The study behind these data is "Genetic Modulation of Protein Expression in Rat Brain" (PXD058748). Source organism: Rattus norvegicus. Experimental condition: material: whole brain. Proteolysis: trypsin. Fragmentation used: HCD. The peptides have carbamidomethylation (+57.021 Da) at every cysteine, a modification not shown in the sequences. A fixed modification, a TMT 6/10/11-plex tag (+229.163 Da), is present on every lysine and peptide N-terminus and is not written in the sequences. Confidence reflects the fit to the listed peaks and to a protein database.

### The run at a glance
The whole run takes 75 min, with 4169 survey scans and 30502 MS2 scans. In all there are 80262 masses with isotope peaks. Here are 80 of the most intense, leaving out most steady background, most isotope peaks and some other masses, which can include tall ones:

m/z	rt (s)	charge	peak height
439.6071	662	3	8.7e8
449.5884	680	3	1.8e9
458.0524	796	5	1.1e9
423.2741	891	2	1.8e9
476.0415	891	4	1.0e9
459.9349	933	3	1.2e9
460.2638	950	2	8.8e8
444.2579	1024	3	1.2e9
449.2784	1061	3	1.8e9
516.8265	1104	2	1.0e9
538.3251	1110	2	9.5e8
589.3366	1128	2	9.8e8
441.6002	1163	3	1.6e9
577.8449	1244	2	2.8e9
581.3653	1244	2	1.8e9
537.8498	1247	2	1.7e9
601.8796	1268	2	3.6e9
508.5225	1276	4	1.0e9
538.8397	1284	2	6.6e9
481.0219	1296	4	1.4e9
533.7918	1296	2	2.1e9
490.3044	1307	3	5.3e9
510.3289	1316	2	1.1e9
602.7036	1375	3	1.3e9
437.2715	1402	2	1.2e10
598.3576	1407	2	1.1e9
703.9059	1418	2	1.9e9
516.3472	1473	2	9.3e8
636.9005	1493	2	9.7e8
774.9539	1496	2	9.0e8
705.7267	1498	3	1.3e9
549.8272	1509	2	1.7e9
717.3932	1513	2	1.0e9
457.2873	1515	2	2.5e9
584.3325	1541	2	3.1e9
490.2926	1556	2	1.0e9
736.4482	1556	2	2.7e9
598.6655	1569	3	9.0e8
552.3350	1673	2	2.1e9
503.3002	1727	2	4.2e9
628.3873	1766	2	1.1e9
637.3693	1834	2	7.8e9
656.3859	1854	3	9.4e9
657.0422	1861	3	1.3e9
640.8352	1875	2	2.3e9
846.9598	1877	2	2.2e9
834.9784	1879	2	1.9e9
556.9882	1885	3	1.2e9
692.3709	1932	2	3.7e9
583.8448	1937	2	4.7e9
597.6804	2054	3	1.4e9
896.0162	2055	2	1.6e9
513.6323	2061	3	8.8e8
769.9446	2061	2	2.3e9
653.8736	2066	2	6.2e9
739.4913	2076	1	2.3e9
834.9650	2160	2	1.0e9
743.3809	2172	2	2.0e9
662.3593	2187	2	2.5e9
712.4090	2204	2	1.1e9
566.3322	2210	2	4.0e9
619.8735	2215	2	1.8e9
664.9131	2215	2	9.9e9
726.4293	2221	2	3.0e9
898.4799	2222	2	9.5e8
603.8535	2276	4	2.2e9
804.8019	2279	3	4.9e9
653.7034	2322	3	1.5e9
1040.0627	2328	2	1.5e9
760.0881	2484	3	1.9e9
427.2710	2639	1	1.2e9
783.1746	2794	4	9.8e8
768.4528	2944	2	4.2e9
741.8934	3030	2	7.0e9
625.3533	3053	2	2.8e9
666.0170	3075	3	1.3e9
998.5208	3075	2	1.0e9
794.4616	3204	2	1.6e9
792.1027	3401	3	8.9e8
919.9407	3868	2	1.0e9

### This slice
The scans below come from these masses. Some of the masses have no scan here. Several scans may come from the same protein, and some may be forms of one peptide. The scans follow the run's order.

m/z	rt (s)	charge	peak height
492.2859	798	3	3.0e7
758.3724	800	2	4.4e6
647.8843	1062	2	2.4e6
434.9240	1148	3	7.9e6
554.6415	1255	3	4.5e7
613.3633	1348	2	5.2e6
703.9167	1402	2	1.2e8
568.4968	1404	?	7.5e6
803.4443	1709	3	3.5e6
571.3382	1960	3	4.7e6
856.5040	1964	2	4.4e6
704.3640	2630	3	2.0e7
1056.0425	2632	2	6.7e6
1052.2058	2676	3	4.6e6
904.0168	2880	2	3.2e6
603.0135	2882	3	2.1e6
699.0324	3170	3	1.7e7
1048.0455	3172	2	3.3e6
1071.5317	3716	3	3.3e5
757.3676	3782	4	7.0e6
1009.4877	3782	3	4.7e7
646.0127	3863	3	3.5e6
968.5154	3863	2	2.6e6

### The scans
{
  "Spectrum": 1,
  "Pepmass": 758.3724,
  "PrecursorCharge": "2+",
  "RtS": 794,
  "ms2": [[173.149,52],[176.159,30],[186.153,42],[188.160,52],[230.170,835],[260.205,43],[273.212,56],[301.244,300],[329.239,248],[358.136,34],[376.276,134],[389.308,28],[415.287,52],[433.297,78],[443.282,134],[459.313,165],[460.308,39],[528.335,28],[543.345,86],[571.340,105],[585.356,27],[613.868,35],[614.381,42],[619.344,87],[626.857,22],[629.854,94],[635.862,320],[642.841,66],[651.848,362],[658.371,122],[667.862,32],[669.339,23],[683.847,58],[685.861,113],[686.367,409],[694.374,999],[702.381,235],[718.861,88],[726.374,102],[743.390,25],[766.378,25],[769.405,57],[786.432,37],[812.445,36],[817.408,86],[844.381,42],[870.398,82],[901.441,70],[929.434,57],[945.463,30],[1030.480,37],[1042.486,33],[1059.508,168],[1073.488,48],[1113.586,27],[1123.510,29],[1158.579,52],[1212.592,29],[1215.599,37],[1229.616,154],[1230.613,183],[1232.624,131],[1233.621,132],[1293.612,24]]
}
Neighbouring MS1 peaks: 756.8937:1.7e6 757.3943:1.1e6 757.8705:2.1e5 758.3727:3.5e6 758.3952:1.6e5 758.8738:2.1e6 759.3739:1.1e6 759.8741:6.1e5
Interpretation: VNQDM[Oxidation]CM[Oxidation]K, high, 98%
What each peak is: [(230.170, "cleaved tag"), (301.244, "a1"), (329.239, "b1"), (358.136, "int. NQD"), (376.276, "y1"), (415.287, "a2"), (443.282, "b2"), (459.313, "y2-CH4SO"), (543.345, "a3"), (571.340, "b3"), (619.344, "y3-CH4SO"), (658.371, "a4"), (669.339, "b4-NH3"), (686.367, "b4"), (726.374, "prec-CH4SO²⁺"), (766.378, "y4-CH4SO"), (769.405, "b5-CH4SO"), (929.434, "b6-CH4SO"), (1123.510, "y7-CH4SO")]

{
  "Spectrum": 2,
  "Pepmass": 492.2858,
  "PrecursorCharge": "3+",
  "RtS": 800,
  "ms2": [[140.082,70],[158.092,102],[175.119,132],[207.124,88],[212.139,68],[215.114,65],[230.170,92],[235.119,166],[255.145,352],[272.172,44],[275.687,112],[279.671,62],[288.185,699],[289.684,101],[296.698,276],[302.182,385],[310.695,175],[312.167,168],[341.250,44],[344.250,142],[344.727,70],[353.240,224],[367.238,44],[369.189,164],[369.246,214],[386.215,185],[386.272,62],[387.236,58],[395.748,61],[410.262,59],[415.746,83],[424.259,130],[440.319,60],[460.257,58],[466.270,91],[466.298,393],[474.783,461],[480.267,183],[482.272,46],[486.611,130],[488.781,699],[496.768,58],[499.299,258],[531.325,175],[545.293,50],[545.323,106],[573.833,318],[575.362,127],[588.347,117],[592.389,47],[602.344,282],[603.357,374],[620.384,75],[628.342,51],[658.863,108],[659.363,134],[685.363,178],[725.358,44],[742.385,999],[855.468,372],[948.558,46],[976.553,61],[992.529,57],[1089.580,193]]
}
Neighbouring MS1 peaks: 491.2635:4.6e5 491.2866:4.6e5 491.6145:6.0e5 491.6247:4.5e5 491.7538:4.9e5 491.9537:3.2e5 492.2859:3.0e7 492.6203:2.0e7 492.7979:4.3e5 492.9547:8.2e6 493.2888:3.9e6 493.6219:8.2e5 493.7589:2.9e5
Interpretation: RPHIGGELGGPR, fairly high, 85%; alternatively RPHLGGELGGPR, very low, 10%
What each peak is for the first candidate: [(158.092, "y1-NH3"), (175.119, "y1"), (207.124, "int. PH-CO"), (230.170, "cleaved tag"), (235.119, "int. PH"), (255.145, "y2-NH3"), (272.172, "y2"), (302.182, "b3-NH3²⁺"), (310.695, "b3²⁺"), (312.167, "y3-NH3"), (367.238, "b4²⁺"), (369.189, "y4-NH3"), (386.215, "y4"), (386.272, "b1"), (387.236, "b5-NH3²⁺"), (395.748, "b5²⁺"), (415.746, "b6-NH3²⁺"), (424.259, "b6²⁺"), (466.298, "b2-NH3"), (480.267, "b7-NH3²⁺"), (482.272, "y5-NH3"), (486.611, "prec-NH3³⁺"), (488.781, "b7²⁺"), (496.768, "y10²⁺"), (499.299, "y5"), (545.293, "y11²⁺"), (545.323, "b8²⁺"), (573.833, "b9²⁺"), (592.389, "a3"), (602.344, "b10²⁺"), (603.357, "b3-NH3"), (620.384, "b3"), (628.342, "y6"), (685.363, "y7"), (725.358, "y8-NH3"), (742.385, "y8"), (855.468, "y9"), (948.558, "a7"), (976.553, "b7"), (992.529, "y10"), (1089.580, "y11")]

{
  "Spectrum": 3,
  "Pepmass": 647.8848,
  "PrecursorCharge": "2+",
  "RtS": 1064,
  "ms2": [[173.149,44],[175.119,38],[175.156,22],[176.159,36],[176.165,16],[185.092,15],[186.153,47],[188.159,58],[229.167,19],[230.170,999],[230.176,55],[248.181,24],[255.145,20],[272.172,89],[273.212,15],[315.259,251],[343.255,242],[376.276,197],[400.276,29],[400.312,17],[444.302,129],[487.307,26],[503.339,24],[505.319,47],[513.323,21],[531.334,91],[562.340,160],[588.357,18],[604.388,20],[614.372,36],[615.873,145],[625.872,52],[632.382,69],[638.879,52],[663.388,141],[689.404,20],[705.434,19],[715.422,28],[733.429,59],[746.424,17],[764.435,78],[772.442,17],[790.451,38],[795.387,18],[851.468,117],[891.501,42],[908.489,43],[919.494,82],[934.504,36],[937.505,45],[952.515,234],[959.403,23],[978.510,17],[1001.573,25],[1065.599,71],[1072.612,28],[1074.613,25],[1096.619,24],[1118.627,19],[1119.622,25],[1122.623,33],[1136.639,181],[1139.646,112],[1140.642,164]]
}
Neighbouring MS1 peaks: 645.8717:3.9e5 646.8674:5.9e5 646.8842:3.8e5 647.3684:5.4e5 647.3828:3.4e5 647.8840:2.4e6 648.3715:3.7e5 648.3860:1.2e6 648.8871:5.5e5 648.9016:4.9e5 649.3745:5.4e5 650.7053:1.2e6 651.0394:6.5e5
Interpretation: ITSTTGEK, high, 99%
What each peak is: [(230.170, "cleaved tag"), (315.259, "a1"), (343.255, "b1"), (376.276, "y1"), (444.302, "b2"), (487.307, "y2-H2O"), (503.339, "a3"), (505.319, "y2"), (513.323, "b3-H2O"), (531.334, "b3"), (562.340, "y3"), (604.388, "a4"), (614.372, "b4-H2O"), (632.382, "b4"), (638.879, "prec-H2O²⁺"), (663.388, "y4"), (705.434, "a5"), (715.422, "b5-H2O"), (733.429, "b5"), (746.424, "y5-H2O"), (764.435, "y5"), (772.442, "b6-H2O"), (790.451, "b6"), (851.468, "y6"), (891.501, "a7"), (919.494, "b7"), (934.504, "y7-H2O"), (952.515, "y7")]

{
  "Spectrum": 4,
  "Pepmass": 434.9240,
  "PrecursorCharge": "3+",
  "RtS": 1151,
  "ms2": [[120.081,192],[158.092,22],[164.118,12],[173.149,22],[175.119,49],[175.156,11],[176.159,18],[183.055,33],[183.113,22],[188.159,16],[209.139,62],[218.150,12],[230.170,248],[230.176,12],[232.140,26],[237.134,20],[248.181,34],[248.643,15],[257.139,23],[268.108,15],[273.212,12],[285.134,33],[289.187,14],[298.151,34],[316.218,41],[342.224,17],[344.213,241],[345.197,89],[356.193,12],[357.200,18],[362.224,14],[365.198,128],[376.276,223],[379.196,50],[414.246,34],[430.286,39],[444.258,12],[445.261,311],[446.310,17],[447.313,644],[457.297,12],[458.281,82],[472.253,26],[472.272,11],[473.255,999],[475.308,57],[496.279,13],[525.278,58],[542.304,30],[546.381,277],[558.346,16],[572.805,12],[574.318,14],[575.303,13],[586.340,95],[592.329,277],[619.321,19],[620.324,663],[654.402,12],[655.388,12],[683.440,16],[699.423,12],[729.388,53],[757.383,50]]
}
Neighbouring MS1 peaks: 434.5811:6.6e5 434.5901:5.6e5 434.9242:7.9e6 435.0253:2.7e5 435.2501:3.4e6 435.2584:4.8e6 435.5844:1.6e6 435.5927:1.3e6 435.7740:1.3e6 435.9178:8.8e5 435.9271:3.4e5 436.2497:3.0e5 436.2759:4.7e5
Interpretation: NEFHVAK, high, 99%
What each peak is: [(120.081, "immonium F"), (209.139, "int. HV-CO"), (230.170, "cleaved tag"), (237.134, "int. HV"), (257.139, "int. FH-CO"), (285.134, "int. FH"), (316.218, "a1"), (342.224, "y4²⁺"), (344.213, "b1"), (376.276, "y1"), (379.196, "b4²⁺"), (430.286, "y2-NH3"), (445.261, "a2"), (447.313, "y2"), (473.255, "b2"), (546.381, "y3"), (592.329, "a3"), (620.324, "b3"), (683.440, "y4"), (729.388, "a4"), (757.383, "b4")]

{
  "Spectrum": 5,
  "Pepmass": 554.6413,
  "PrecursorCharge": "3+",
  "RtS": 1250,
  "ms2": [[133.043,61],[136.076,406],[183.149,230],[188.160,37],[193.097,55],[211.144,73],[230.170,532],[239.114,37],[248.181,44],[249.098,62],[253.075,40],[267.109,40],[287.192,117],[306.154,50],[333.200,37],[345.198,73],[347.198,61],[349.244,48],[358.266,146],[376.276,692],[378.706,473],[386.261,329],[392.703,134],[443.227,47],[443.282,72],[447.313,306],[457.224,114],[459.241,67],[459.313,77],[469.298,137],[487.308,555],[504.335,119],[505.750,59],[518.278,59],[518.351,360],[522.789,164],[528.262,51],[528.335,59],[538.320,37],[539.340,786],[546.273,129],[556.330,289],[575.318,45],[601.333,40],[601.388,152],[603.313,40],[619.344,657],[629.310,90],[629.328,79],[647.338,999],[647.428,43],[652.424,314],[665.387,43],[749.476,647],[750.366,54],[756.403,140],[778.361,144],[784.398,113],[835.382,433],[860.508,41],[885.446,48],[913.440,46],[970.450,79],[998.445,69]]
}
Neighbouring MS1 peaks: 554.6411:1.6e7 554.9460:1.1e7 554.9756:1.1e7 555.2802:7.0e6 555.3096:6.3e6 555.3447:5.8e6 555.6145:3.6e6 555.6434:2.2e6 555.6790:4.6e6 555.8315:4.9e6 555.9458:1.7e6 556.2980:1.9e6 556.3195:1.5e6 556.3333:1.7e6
Interpretation: GVTCHEPLYK, high, 99%
What each peak is: [(133.043, "immonium C(cam)"), (136.076, "immonium Y"), (183.149, "int. PL-CO"), (211.144, "int. PL"), (230.170, "cleaved tag"), (239.114, "int. HE-CO"), (249.098, "int. HE-H2O"), (267.109, "int. HE"), (287.192, "b1"), (358.266, "a2"), (376.276, "y1"), (386.261, "b2"), (392.703, "b5²⁺"), (457.224, "b6²⁺"), (459.313, "a3"), (469.298, "b3-H2O"), (487.308, "b3"), (505.750, "b7²⁺"), (539.340, "y2"), (619.344, "a4"), (629.328, "b4-H2O"), (647.338, "b4"), (652.424, "y3"), (749.476, "y4"), (756.403, "a5"), (784.398, "b5"), (860.508, "y5-H2O"), (885.446, "a6"), (913.440, "b6")]

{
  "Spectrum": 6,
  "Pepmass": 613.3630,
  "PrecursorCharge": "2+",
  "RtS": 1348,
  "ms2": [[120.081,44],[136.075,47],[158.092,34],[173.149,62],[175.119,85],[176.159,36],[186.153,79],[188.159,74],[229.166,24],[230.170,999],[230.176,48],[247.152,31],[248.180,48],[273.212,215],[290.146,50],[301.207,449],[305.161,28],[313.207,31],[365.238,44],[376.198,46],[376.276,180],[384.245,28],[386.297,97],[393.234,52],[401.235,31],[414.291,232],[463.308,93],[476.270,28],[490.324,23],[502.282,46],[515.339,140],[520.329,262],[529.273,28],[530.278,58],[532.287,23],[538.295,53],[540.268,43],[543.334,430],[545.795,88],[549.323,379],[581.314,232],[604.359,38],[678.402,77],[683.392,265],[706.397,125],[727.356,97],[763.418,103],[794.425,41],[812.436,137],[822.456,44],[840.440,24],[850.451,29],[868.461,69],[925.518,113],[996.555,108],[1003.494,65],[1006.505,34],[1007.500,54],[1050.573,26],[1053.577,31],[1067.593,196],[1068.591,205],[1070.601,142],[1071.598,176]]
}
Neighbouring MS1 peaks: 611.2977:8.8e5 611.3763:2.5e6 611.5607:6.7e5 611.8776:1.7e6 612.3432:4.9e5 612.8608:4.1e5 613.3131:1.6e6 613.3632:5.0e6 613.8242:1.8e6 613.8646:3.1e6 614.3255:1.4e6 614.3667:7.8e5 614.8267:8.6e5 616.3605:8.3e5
Interpretation: ALEYGSK, high, 99%
What each peak is: [(136.075, "immonium Y"), (230.170, "cleaved tag"), (273.212, "a1"), (301.207, "b1"), (376.276, "y1"), (386.297, "a2"), (414.291, "b2"), (463.308, "y2"), (515.339, "a3"), (520.329, "y3"), (543.334, "b3"), (604.359, "prec-H2O²⁺"), (678.402, "a4"), (683.392, "y4"), (706.397, "b4"), (763.418, "b5"), (794.425, "y5-H2O"), (812.436, "y5"), (822.456, "a6"), (850.451, "b6"), (925.518, "y6")]

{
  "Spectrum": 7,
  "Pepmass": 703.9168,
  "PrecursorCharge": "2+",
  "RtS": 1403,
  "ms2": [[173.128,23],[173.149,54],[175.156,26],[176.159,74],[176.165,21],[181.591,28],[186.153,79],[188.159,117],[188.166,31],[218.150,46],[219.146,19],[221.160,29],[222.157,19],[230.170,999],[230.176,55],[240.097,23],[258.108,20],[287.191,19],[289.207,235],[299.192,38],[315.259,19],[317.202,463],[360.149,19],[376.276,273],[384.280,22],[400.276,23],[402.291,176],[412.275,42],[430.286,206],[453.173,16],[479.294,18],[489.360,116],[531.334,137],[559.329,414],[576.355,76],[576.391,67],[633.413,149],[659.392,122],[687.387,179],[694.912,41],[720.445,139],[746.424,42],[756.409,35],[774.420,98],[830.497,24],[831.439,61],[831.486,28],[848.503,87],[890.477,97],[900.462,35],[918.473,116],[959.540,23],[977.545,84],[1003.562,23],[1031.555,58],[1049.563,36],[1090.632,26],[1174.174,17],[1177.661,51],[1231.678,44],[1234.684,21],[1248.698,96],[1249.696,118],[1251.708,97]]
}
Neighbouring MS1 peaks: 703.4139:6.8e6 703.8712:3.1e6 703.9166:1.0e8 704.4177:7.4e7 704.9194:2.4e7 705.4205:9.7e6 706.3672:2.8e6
Interpretation: SLEQSGSLK, high, 99%
What each peak is: [(230.170, "cleaved tag"), (240.097, "int. EQ-H2O"), (258.108, "int. EQ"), (289.207, "a1"), (317.202, "b1"), (360.149, "int. QSGS"), (376.276, "y1"), (402.291, "a2"), (412.275, "b2-H2O"), (430.286, "b2"), (489.360, "y2"), (531.334, "a3"), (559.329, "b3"), (576.391, "y3"), (633.413, "y4"), (659.392, "a4"), (687.387, "b4"), (694.912, "prec-H2O²⁺"), (720.445, "y5"), (746.424, "a5"), (756.409, "b5-H2O"), (774.420, "b5"), (830.497, "y6-H2O"), (831.439, "b6"), (848.503, "y6"), (890.477, "a7"), (900.462, "b7-H2O"), (918.473, "b7"), (959.540, "y7-H2O"), (977.545, "y7"), (1003.562, "a8"), (1031.555, "b8"), (1090.632, "y8")]

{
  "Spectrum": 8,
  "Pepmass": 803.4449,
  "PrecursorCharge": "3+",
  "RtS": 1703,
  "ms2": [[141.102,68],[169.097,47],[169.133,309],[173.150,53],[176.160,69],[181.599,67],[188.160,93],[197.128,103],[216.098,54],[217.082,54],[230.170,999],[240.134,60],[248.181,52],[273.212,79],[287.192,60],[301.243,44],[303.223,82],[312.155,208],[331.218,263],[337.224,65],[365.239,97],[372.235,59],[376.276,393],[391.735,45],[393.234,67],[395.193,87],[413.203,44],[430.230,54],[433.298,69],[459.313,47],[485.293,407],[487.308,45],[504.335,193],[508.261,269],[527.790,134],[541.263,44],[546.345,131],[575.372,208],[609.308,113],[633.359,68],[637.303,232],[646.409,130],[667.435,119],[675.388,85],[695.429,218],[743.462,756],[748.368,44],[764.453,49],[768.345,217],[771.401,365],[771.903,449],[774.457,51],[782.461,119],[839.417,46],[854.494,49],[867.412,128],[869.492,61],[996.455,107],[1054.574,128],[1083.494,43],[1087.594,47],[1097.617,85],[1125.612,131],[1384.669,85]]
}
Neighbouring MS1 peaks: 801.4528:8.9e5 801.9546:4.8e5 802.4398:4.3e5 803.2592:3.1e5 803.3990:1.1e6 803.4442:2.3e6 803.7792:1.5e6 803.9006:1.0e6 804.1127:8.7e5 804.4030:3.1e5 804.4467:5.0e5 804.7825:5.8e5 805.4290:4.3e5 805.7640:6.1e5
Interpretation: TPGPLSSQGAPVDTQPAAQK, high, 99%
What each peak is: [(230.170, "cleaved tag"), (240.134, "int. PAA"), (303.223, "a1"), (312.155, "int. PVD"), (331.218, "b1"), (372.235, "y5²⁺"), (376.276, "y1"), (413.203, "int. PVDT"), (485.293, "b3"), (487.308, "y2-NH3"), (504.335, "y2"), (541.263, "int. PVDTQ"), (575.372, "y3"), (633.359, "y10-H2O²⁺"), (646.409, "y4"), (667.435, "a5"), (695.429, "b5"), (743.462, "y5"), (764.453, "b6-H2O"), (782.461, "b6"), (854.494, "y6-NH3"), (869.492, "b7"), (1054.574, "b9"), (1087.594, "y8"), (1097.617, "a10"), (1125.612, "b10")]

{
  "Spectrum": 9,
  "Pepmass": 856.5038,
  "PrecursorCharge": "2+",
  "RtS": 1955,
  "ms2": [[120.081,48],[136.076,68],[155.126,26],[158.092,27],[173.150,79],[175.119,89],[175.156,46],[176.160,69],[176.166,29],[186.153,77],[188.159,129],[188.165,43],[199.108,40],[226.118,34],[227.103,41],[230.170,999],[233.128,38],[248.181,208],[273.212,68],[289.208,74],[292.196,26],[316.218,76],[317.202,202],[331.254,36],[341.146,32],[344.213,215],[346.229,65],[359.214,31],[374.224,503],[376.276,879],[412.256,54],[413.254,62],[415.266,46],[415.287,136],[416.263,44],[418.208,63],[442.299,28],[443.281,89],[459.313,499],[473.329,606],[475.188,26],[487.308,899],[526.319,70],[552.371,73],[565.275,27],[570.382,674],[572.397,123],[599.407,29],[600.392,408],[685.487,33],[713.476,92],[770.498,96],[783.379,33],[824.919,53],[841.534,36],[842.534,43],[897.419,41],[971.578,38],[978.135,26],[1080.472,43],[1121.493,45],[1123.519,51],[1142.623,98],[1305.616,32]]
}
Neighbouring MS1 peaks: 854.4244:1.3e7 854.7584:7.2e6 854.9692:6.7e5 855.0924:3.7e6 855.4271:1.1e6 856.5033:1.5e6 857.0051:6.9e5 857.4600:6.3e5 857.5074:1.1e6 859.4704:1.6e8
Interpretation: SGIIIGAEGDPPK, high, 99%
What each peak is: [(230.170, "cleaved tag"), (289.208, "a1"), (317.202, "b1"), (346.229, "a2"), (374.224, "b2"), (376.276, "y1"), (459.313, "a3"), (473.329, "y2"), (487.308, "b3"), (552.371, "y3-H2O"), (570.382, "y3"), (572.397, "a4"), (600.392, "b4"), (713.476, "b5"), (770.498, "b6"), (841.534, "b7"), (1142.623, "b10")]

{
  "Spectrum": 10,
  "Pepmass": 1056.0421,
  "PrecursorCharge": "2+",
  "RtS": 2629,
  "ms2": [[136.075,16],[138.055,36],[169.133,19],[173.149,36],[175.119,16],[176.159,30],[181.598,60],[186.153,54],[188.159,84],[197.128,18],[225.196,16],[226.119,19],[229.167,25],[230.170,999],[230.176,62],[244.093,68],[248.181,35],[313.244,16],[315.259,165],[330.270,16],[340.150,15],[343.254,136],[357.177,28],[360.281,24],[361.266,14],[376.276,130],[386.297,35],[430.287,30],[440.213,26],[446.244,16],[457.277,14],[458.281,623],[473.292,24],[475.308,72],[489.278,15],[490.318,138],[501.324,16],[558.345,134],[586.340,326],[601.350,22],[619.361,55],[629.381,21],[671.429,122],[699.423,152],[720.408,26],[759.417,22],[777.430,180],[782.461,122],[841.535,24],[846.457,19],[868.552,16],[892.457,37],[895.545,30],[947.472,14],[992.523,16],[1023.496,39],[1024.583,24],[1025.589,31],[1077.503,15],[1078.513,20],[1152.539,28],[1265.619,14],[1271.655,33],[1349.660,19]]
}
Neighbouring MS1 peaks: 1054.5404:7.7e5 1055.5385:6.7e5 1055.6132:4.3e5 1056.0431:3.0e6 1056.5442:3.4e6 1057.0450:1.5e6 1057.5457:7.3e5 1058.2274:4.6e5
Interpretation: IDQLM[Oxidation]IEMDGTENK, high, 99%
What each peak is: [(230.170, "cleaved tag"), (244.093, "int. DQ"), (315.259, "a1"), (343.254, "b1"), (357.177, "int. DQL"), (376.276, "y1"), (430.287, "a2"), (458.281, "b2"), (473.292, "y2-NH3"), (490.318, "y2"), (558.345, "a3"), (586.340, "b3"), (601.350, "y3-H2O"), (619.361, "y3"), (671.429, "a4"), (699.423, "b4"), (720.408, "y4"), (759.417, "y5-H2O"), (777.430, "y5"), (782.461, "b5-CH4SO"), (846.457, "b5"), (892.457, "y6"), (895.545, "b6-CH4SO"), (1023.496, "y7"), (1024.583, "b7-CH4SO"), (1025.589, "b7-CH4SO+i"), (1152.539, "y8"), (1265.619, "y9")]

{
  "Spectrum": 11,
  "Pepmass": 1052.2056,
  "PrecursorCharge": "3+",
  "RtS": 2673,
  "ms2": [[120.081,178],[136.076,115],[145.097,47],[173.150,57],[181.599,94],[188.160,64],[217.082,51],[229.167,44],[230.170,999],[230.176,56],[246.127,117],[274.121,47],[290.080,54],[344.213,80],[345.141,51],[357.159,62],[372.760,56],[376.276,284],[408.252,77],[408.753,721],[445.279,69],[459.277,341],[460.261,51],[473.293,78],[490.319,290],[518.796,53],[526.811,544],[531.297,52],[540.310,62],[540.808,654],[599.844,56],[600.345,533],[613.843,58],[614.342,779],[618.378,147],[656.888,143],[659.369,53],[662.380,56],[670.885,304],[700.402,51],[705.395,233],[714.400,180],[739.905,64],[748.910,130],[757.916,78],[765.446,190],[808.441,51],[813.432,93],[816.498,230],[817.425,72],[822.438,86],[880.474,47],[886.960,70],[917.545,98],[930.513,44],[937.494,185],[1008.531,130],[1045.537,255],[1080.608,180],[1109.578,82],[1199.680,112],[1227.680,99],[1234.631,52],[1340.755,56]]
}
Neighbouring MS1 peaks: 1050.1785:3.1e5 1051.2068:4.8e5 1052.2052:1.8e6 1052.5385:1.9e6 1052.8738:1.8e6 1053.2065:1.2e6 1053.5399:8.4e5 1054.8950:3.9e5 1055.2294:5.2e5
Interpretation: NKDTYFLSSEECITAGDFQNK, high, 99%
What each peak is: [(120.081, "immonium F"), (136.076, "immonium Y"), (217.082, "int. DT"), (230.170, "cleaved tag"), (246.127, "int. CI-CO"), (274.121, "int. CI"), (290.080, "int. EC"), (344.213, "b1"), (345.141, "int. TAGD"), (376.276, "y1"), (408.753, "b3²⁺"), (459.277, "b4²⁺"), (473.293, "y2-NH3"), (490.319, "y2"), (540.808, "b5²⁺"), (614.342, "b6²⁺"), (618.378, "y3"), (670.885, "b7²⁺"), (705.395, "b8-H2O²⁺"), (714.400, "b8²⁺"), (748.910, "b9-H2O²⁺"), (757.916, "b9²⁺"), (765.446, "y4"), (813.432, "b10-H2O²⁺"), (816.498, "b3"), (822.438, "b10²⁺"), (880.474, "y5"), (886.960, "b11²⁺"), (917.545, "b4"), (937.494, "y6"), (1008.531, "y7"), (1080.608, "b5"), (1109.578, "y8"), (1199.680, "a6"), (1227.680, "b6"), (1340.755, "b7")]

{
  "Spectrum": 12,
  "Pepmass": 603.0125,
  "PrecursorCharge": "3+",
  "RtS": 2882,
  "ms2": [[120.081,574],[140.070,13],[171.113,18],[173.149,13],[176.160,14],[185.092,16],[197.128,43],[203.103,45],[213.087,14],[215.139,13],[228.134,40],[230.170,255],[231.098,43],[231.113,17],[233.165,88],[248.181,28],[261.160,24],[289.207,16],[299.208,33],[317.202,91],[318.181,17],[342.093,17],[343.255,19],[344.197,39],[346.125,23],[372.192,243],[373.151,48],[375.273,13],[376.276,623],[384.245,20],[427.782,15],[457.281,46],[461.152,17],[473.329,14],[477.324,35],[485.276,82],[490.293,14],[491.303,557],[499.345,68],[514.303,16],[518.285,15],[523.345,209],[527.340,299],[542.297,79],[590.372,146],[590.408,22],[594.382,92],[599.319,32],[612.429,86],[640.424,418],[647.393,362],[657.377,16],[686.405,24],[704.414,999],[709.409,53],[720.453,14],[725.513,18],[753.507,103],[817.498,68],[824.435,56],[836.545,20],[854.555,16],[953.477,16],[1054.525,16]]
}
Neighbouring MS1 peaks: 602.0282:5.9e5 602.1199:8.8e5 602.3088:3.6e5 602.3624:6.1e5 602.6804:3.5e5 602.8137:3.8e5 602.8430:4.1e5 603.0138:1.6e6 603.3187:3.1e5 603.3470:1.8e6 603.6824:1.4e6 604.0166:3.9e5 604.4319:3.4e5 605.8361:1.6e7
Interpretation: SPLLITEDDAFK, high, 99%
What each peak is: [(120.081, "immonium F"), (197.128, "int. IT-H2O"), (203.103, "int. TE-CO"), (213.087, "int. TE-H2O"), (215.139, "int. IT"), (230.170, "cleaved tag"), (231.098, "int. TE"), (289.207, "a1"), (317.202, "b1"), (346.125, "int. TED"), (376.276, "y1"), (461.152, "int. TEDD"), (499.345, "a3"), (523.345, "y2"), (527.340, "b3"), (594.382, "y3"), (612.429, "a4"), (640.424, "b4"), (709.409, "y4"), (725.513, "a5"), (753.507, "b5"), (824.435, "y5"), (836.545, "b6-H2O"), (854.555, "b6"), (953.477, "y6"), (1054.525, "y7")]

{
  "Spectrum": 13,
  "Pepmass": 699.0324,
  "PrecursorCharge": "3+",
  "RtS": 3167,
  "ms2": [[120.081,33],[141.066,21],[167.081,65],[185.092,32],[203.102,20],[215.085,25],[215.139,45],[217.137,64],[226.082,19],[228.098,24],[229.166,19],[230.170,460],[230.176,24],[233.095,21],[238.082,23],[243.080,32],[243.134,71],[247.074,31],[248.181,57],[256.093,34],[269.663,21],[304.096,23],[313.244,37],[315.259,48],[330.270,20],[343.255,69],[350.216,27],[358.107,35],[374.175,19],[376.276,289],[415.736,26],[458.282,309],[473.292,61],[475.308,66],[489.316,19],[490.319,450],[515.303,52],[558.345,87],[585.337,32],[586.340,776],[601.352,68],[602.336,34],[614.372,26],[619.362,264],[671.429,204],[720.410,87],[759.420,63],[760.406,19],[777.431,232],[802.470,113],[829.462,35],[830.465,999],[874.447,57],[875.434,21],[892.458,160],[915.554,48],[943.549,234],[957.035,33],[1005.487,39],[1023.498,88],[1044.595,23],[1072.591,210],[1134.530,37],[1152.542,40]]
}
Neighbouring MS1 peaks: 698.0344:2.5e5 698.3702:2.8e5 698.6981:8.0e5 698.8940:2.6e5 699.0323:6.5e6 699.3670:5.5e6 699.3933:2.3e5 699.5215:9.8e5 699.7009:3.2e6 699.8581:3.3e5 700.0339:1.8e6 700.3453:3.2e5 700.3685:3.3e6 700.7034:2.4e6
Compared with scan 10, the neutral mass is about 15.99 Da lighter. Recurring here: that scan's y1, y2, y3, y4, y5, y6, y7 and y8. Moved by the same mass: scan 10's b5 to 830.465.
Interpretation: IDQLMIEMDGTENK, high, 99%
What each peak is: [(215.139, "int. IE-CO"), (230.170, "cleaved tag"), (243.134, "int. IE"), (247.074, "int. MD"), (304.096, "int. MDG"), (315.259, "a1"), (343.255, "b1"), (374.175, "int. MIE"), (376.276, "y1"), (458.282, "b2"), (473.292, "y2-NH3"), (490.319, "y2"), (558.345, "a3"), (586.340, "b3"), (601.352, "y3-H2O"), (602.336, "y3-NH3"), (619.362, "y3"), (720.410, "y4"), (759.420, "y5-H2O"), (760.406, "y5-NH3"), (777.431, "y5"), (802.470, "a5"), (830.465, "b5"), (874.447, "y6-H2O"), (875.434, "y6-NH3"), (892.458, "y6"), (915.554, "a6"), (943.549, "b6"), (1005.487, "y7-H2O"), (1023.498, "y7"), (1044.595, "a7"), (1072.591, "b7"), (1134.530, "y8-H2O"), (1152.542, "y8")]

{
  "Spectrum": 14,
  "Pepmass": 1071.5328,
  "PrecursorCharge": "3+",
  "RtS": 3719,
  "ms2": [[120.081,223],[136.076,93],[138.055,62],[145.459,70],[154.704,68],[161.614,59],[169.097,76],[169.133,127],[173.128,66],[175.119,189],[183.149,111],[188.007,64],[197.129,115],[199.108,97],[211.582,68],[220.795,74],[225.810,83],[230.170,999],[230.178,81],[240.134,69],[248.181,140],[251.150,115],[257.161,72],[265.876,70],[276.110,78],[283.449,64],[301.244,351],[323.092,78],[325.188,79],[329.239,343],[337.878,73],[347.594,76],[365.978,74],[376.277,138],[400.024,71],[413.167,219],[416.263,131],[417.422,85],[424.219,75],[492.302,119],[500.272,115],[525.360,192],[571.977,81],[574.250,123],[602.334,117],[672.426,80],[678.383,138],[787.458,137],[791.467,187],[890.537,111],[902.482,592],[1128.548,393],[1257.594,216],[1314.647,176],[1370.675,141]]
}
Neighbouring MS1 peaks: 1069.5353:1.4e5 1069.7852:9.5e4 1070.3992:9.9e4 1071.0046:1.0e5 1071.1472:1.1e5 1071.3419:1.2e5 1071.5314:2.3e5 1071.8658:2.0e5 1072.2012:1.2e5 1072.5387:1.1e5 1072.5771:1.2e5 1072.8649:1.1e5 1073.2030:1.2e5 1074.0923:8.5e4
Interpretation: VPVFDDPAEDLLTHLEPTCAAM[Oxidation]EAAVR, fairly high, 90%
What each peak is: [(120.081, "immonium F"), (175.119, "y1"), (230.170, "cleaved tag"), (257.161, "y2-NH3"), (301.244, "a1"), (329.239, "b1"), (413.167, "int. DPAE"), (416.263, "y4"), (525.360, "b3"), (574.250, "int. PVFDD"), (672.426, "b4"), (787.458, "b5"), (902.482, "b6"), (1128.548, "y11-CH4SO"), (1257.594, "y12-CH4SO"), (1314.647, "b10"), (1370.675, "y13-CH4SO")]

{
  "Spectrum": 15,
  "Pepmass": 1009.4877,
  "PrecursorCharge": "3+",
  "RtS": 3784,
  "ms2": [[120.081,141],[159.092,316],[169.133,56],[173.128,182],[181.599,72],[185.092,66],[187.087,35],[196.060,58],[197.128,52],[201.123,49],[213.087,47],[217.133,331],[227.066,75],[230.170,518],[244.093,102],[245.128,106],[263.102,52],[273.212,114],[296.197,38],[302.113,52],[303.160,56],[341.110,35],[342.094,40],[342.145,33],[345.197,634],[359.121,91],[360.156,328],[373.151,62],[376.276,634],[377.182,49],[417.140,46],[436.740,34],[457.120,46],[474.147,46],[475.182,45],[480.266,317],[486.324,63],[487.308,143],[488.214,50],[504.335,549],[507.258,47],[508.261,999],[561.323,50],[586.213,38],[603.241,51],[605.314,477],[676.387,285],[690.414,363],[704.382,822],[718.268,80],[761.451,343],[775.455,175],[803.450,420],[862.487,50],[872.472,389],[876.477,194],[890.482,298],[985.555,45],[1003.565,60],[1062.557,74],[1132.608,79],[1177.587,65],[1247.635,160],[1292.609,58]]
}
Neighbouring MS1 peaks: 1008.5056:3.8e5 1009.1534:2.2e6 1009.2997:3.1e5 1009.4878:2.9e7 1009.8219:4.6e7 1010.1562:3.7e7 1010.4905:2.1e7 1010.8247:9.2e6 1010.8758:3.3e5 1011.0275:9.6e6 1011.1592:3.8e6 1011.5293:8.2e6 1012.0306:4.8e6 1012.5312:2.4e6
Interpretation: DYPVVSIEDPFDQDDWDAWQK, high, 99%
What each peak is: [(120.081, "immonium F"), (159.092, "immonium W"), (169.133, "int. PV-CO"), (173.128, "int. SI-CO"), (185.092, "int. DP-CO"), (197.128, "int. PV"), (201.123, "int. SI"), (213.087, "int. DP"), (217.133, "int. PF-CO"), (230.170, "cleaved tag"), (244.093, "int. DQ"), (245.128, "int. PF"), (263.102, "int. FD"), (296.197, "int. PVV"), (302.113, "int. DW"), (345.197, "b1"), (359.121, "int. DQD"), (360.156, "int. DPF"), (373.151, "int. WDA"), (376.276, "y1"), (417.140, "int. DDW"), (474.147, "int. DQDD"), (475.182, "int. DPFD"), (480.266, "a2"), (486.324, "y2-H2O"), (487.308, "y2-NH3"), (488.214, "int. PFDQ"), (504.335, "y2"), (508.261, "b2"), (603.241, "int. PFDQD"), (605.314, "b3"), (676.387, "a4"), (690.414, "y3"), (704.382, "b4"), (718.268, "int. PFDQDD"), (761.451, "y4"), (775.455, "a5"), (803.450, "b5"), (862.487, "a6"), (872.472, "b6-H2O"), (876.477, "y5"), (890.482, "b6"), (985.555, "b7-H2O"), (1003.565, "b7"), (1062.557, "y6"), (1132.608, "b8"), (1177.587, "y7"), (1247.635, "b9"), (1292.609, "y8")]

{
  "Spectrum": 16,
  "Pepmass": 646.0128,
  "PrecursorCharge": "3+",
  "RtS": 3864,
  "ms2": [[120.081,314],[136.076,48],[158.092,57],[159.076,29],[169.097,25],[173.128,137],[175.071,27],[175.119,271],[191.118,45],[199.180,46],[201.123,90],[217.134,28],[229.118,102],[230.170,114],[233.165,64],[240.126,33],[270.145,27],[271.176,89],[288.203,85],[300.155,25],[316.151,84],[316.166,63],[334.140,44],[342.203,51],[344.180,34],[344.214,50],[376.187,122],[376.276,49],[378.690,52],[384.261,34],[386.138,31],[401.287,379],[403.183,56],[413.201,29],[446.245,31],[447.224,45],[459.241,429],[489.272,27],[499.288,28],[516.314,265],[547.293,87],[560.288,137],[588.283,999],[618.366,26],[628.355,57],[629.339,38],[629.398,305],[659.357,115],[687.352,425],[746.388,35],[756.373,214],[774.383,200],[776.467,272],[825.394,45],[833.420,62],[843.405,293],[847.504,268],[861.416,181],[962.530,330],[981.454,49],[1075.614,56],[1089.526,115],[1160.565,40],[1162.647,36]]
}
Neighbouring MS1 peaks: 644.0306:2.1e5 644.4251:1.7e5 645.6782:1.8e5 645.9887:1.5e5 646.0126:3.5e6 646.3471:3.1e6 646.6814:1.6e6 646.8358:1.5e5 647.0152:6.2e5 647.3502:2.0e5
Interpretation: NDEVSSLDAFLDLIR, high, 99%
What each peak is: [(120.081, "immonium F"), (158.092, "y1-NH3"), (173.128, "int. SL-CO"), (175.071, "int. SS"), (175.119, "y1"), (201.123, "int. SL"), (229.118, "int. EV"), (230.170, "cleaved tag"), (271.176, "y2-NH3"), (288.203, "y2"), (300.155, "int. LDA"), (316.151, "int. EVS"), (334.140, "int. DAF"), (342.203, "int. LDL"), (344.214, "b1"), (376.187, "int. FLD"), (384.261, "y3-NH3"), (401.287, "y3"), (403.183, "int. EVSS"), (447.224, "int. LDAF"), (459.241, "b2"), (489.272, "int. FLDL"), (499.288, "y4-NH3"), (516.314, "y4"), (560.288, "a3"), (588.283, "b3"), (629.398, "y5"), (659.357, "a4"), (687.352, "b4"), (746.388, "a5"), (756.373, "b5-H2O"), (774.383, "b5"), (776.467, "y6"), (833.420, "a6"), (843.405, "b6-H2O"), (847.504, "y7"), (861.416, "b6"), (962.530, "y8"), (1075.614, "y9"), (1089.526, "b8"), (1160.565, "b9"), (1162.647, "y10")]

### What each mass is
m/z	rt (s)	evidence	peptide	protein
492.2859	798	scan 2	RPHIGGELGGPR	Slc8a2 (or a close relative)
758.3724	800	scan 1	VNQDM[Oxidation]CM[Oxidation]K	Cryl1
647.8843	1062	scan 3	ITSTTGEK	Scaper
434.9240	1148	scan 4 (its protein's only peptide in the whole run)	NEFHVAK	Tecpr2 (rests on one peptide)
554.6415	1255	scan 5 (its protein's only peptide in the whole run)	GVTCHEPLYK	Cntnap1 (rests on one peptide)
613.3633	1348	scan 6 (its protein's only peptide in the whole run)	ALEYGSK	Zfp483 (rests on one peptide)
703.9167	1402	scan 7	SLEQSGSLK	Cryl1
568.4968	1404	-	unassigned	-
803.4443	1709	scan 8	TPGPLSSQGAPVDTQPAAQK	Synj1
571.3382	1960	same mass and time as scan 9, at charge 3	SGIIIGAEGDPPK	Slc8a2
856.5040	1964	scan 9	SGIIIGAEGDPPK	Slc8a2
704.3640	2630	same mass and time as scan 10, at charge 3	IDQLM[Oxidation]IEMDGTENK	Eno1
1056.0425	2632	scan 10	IDQLM[Oxidation]IEMDGTENK	Eno1
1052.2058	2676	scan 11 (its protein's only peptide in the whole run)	NKDTYFLSSEECITAGDFQNK	Nploc4 (rests on one peptide)
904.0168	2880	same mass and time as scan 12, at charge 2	SPLLITEDDAFK	Swap70
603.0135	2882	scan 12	SPLLITEDDAFK	Swap70
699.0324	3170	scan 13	IDQLMIEMDGTENK	Eno1
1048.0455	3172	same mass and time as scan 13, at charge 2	IDQLMIEMDGTENK	Eno1
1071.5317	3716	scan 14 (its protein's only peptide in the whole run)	VPVFDDPAEDLLTHLEPTCAAM[Oxidation]EAAVR	Dusp28 (rests on one peptide)
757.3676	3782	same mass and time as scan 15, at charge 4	DYPVVSIEDPFDQDDWDAWQK	Eno1
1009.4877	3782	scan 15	DYPVVSIEDPFDQDDWDAWQK	Eno1
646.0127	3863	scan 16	NDEVSSLDAFLDLIR	Slc1a2
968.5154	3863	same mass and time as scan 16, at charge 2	NDEVSSLDAFLDLIR	Slc1a2

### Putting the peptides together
- Scans 1 and 7: 2 peptides of Lambda-crystallin homolog (Cryl1, Q811X6). These scans cover residues 55-63 and 280-287 of its 319 residues.
- Scans 2 and 9: 2 peptides of Sodium/calcium exchanger 2 (Slc8a2, P48768). These scans cover residues 266-278 and 878-889 of its 921 residues. 1 of the peptides could also come from a close relative.
- Scans 10, 13 and 15: 2 peptides of Alpha-enolase (Eno1, P04764). These scans cover residues 90-103 and 286-306 of its 434 residues.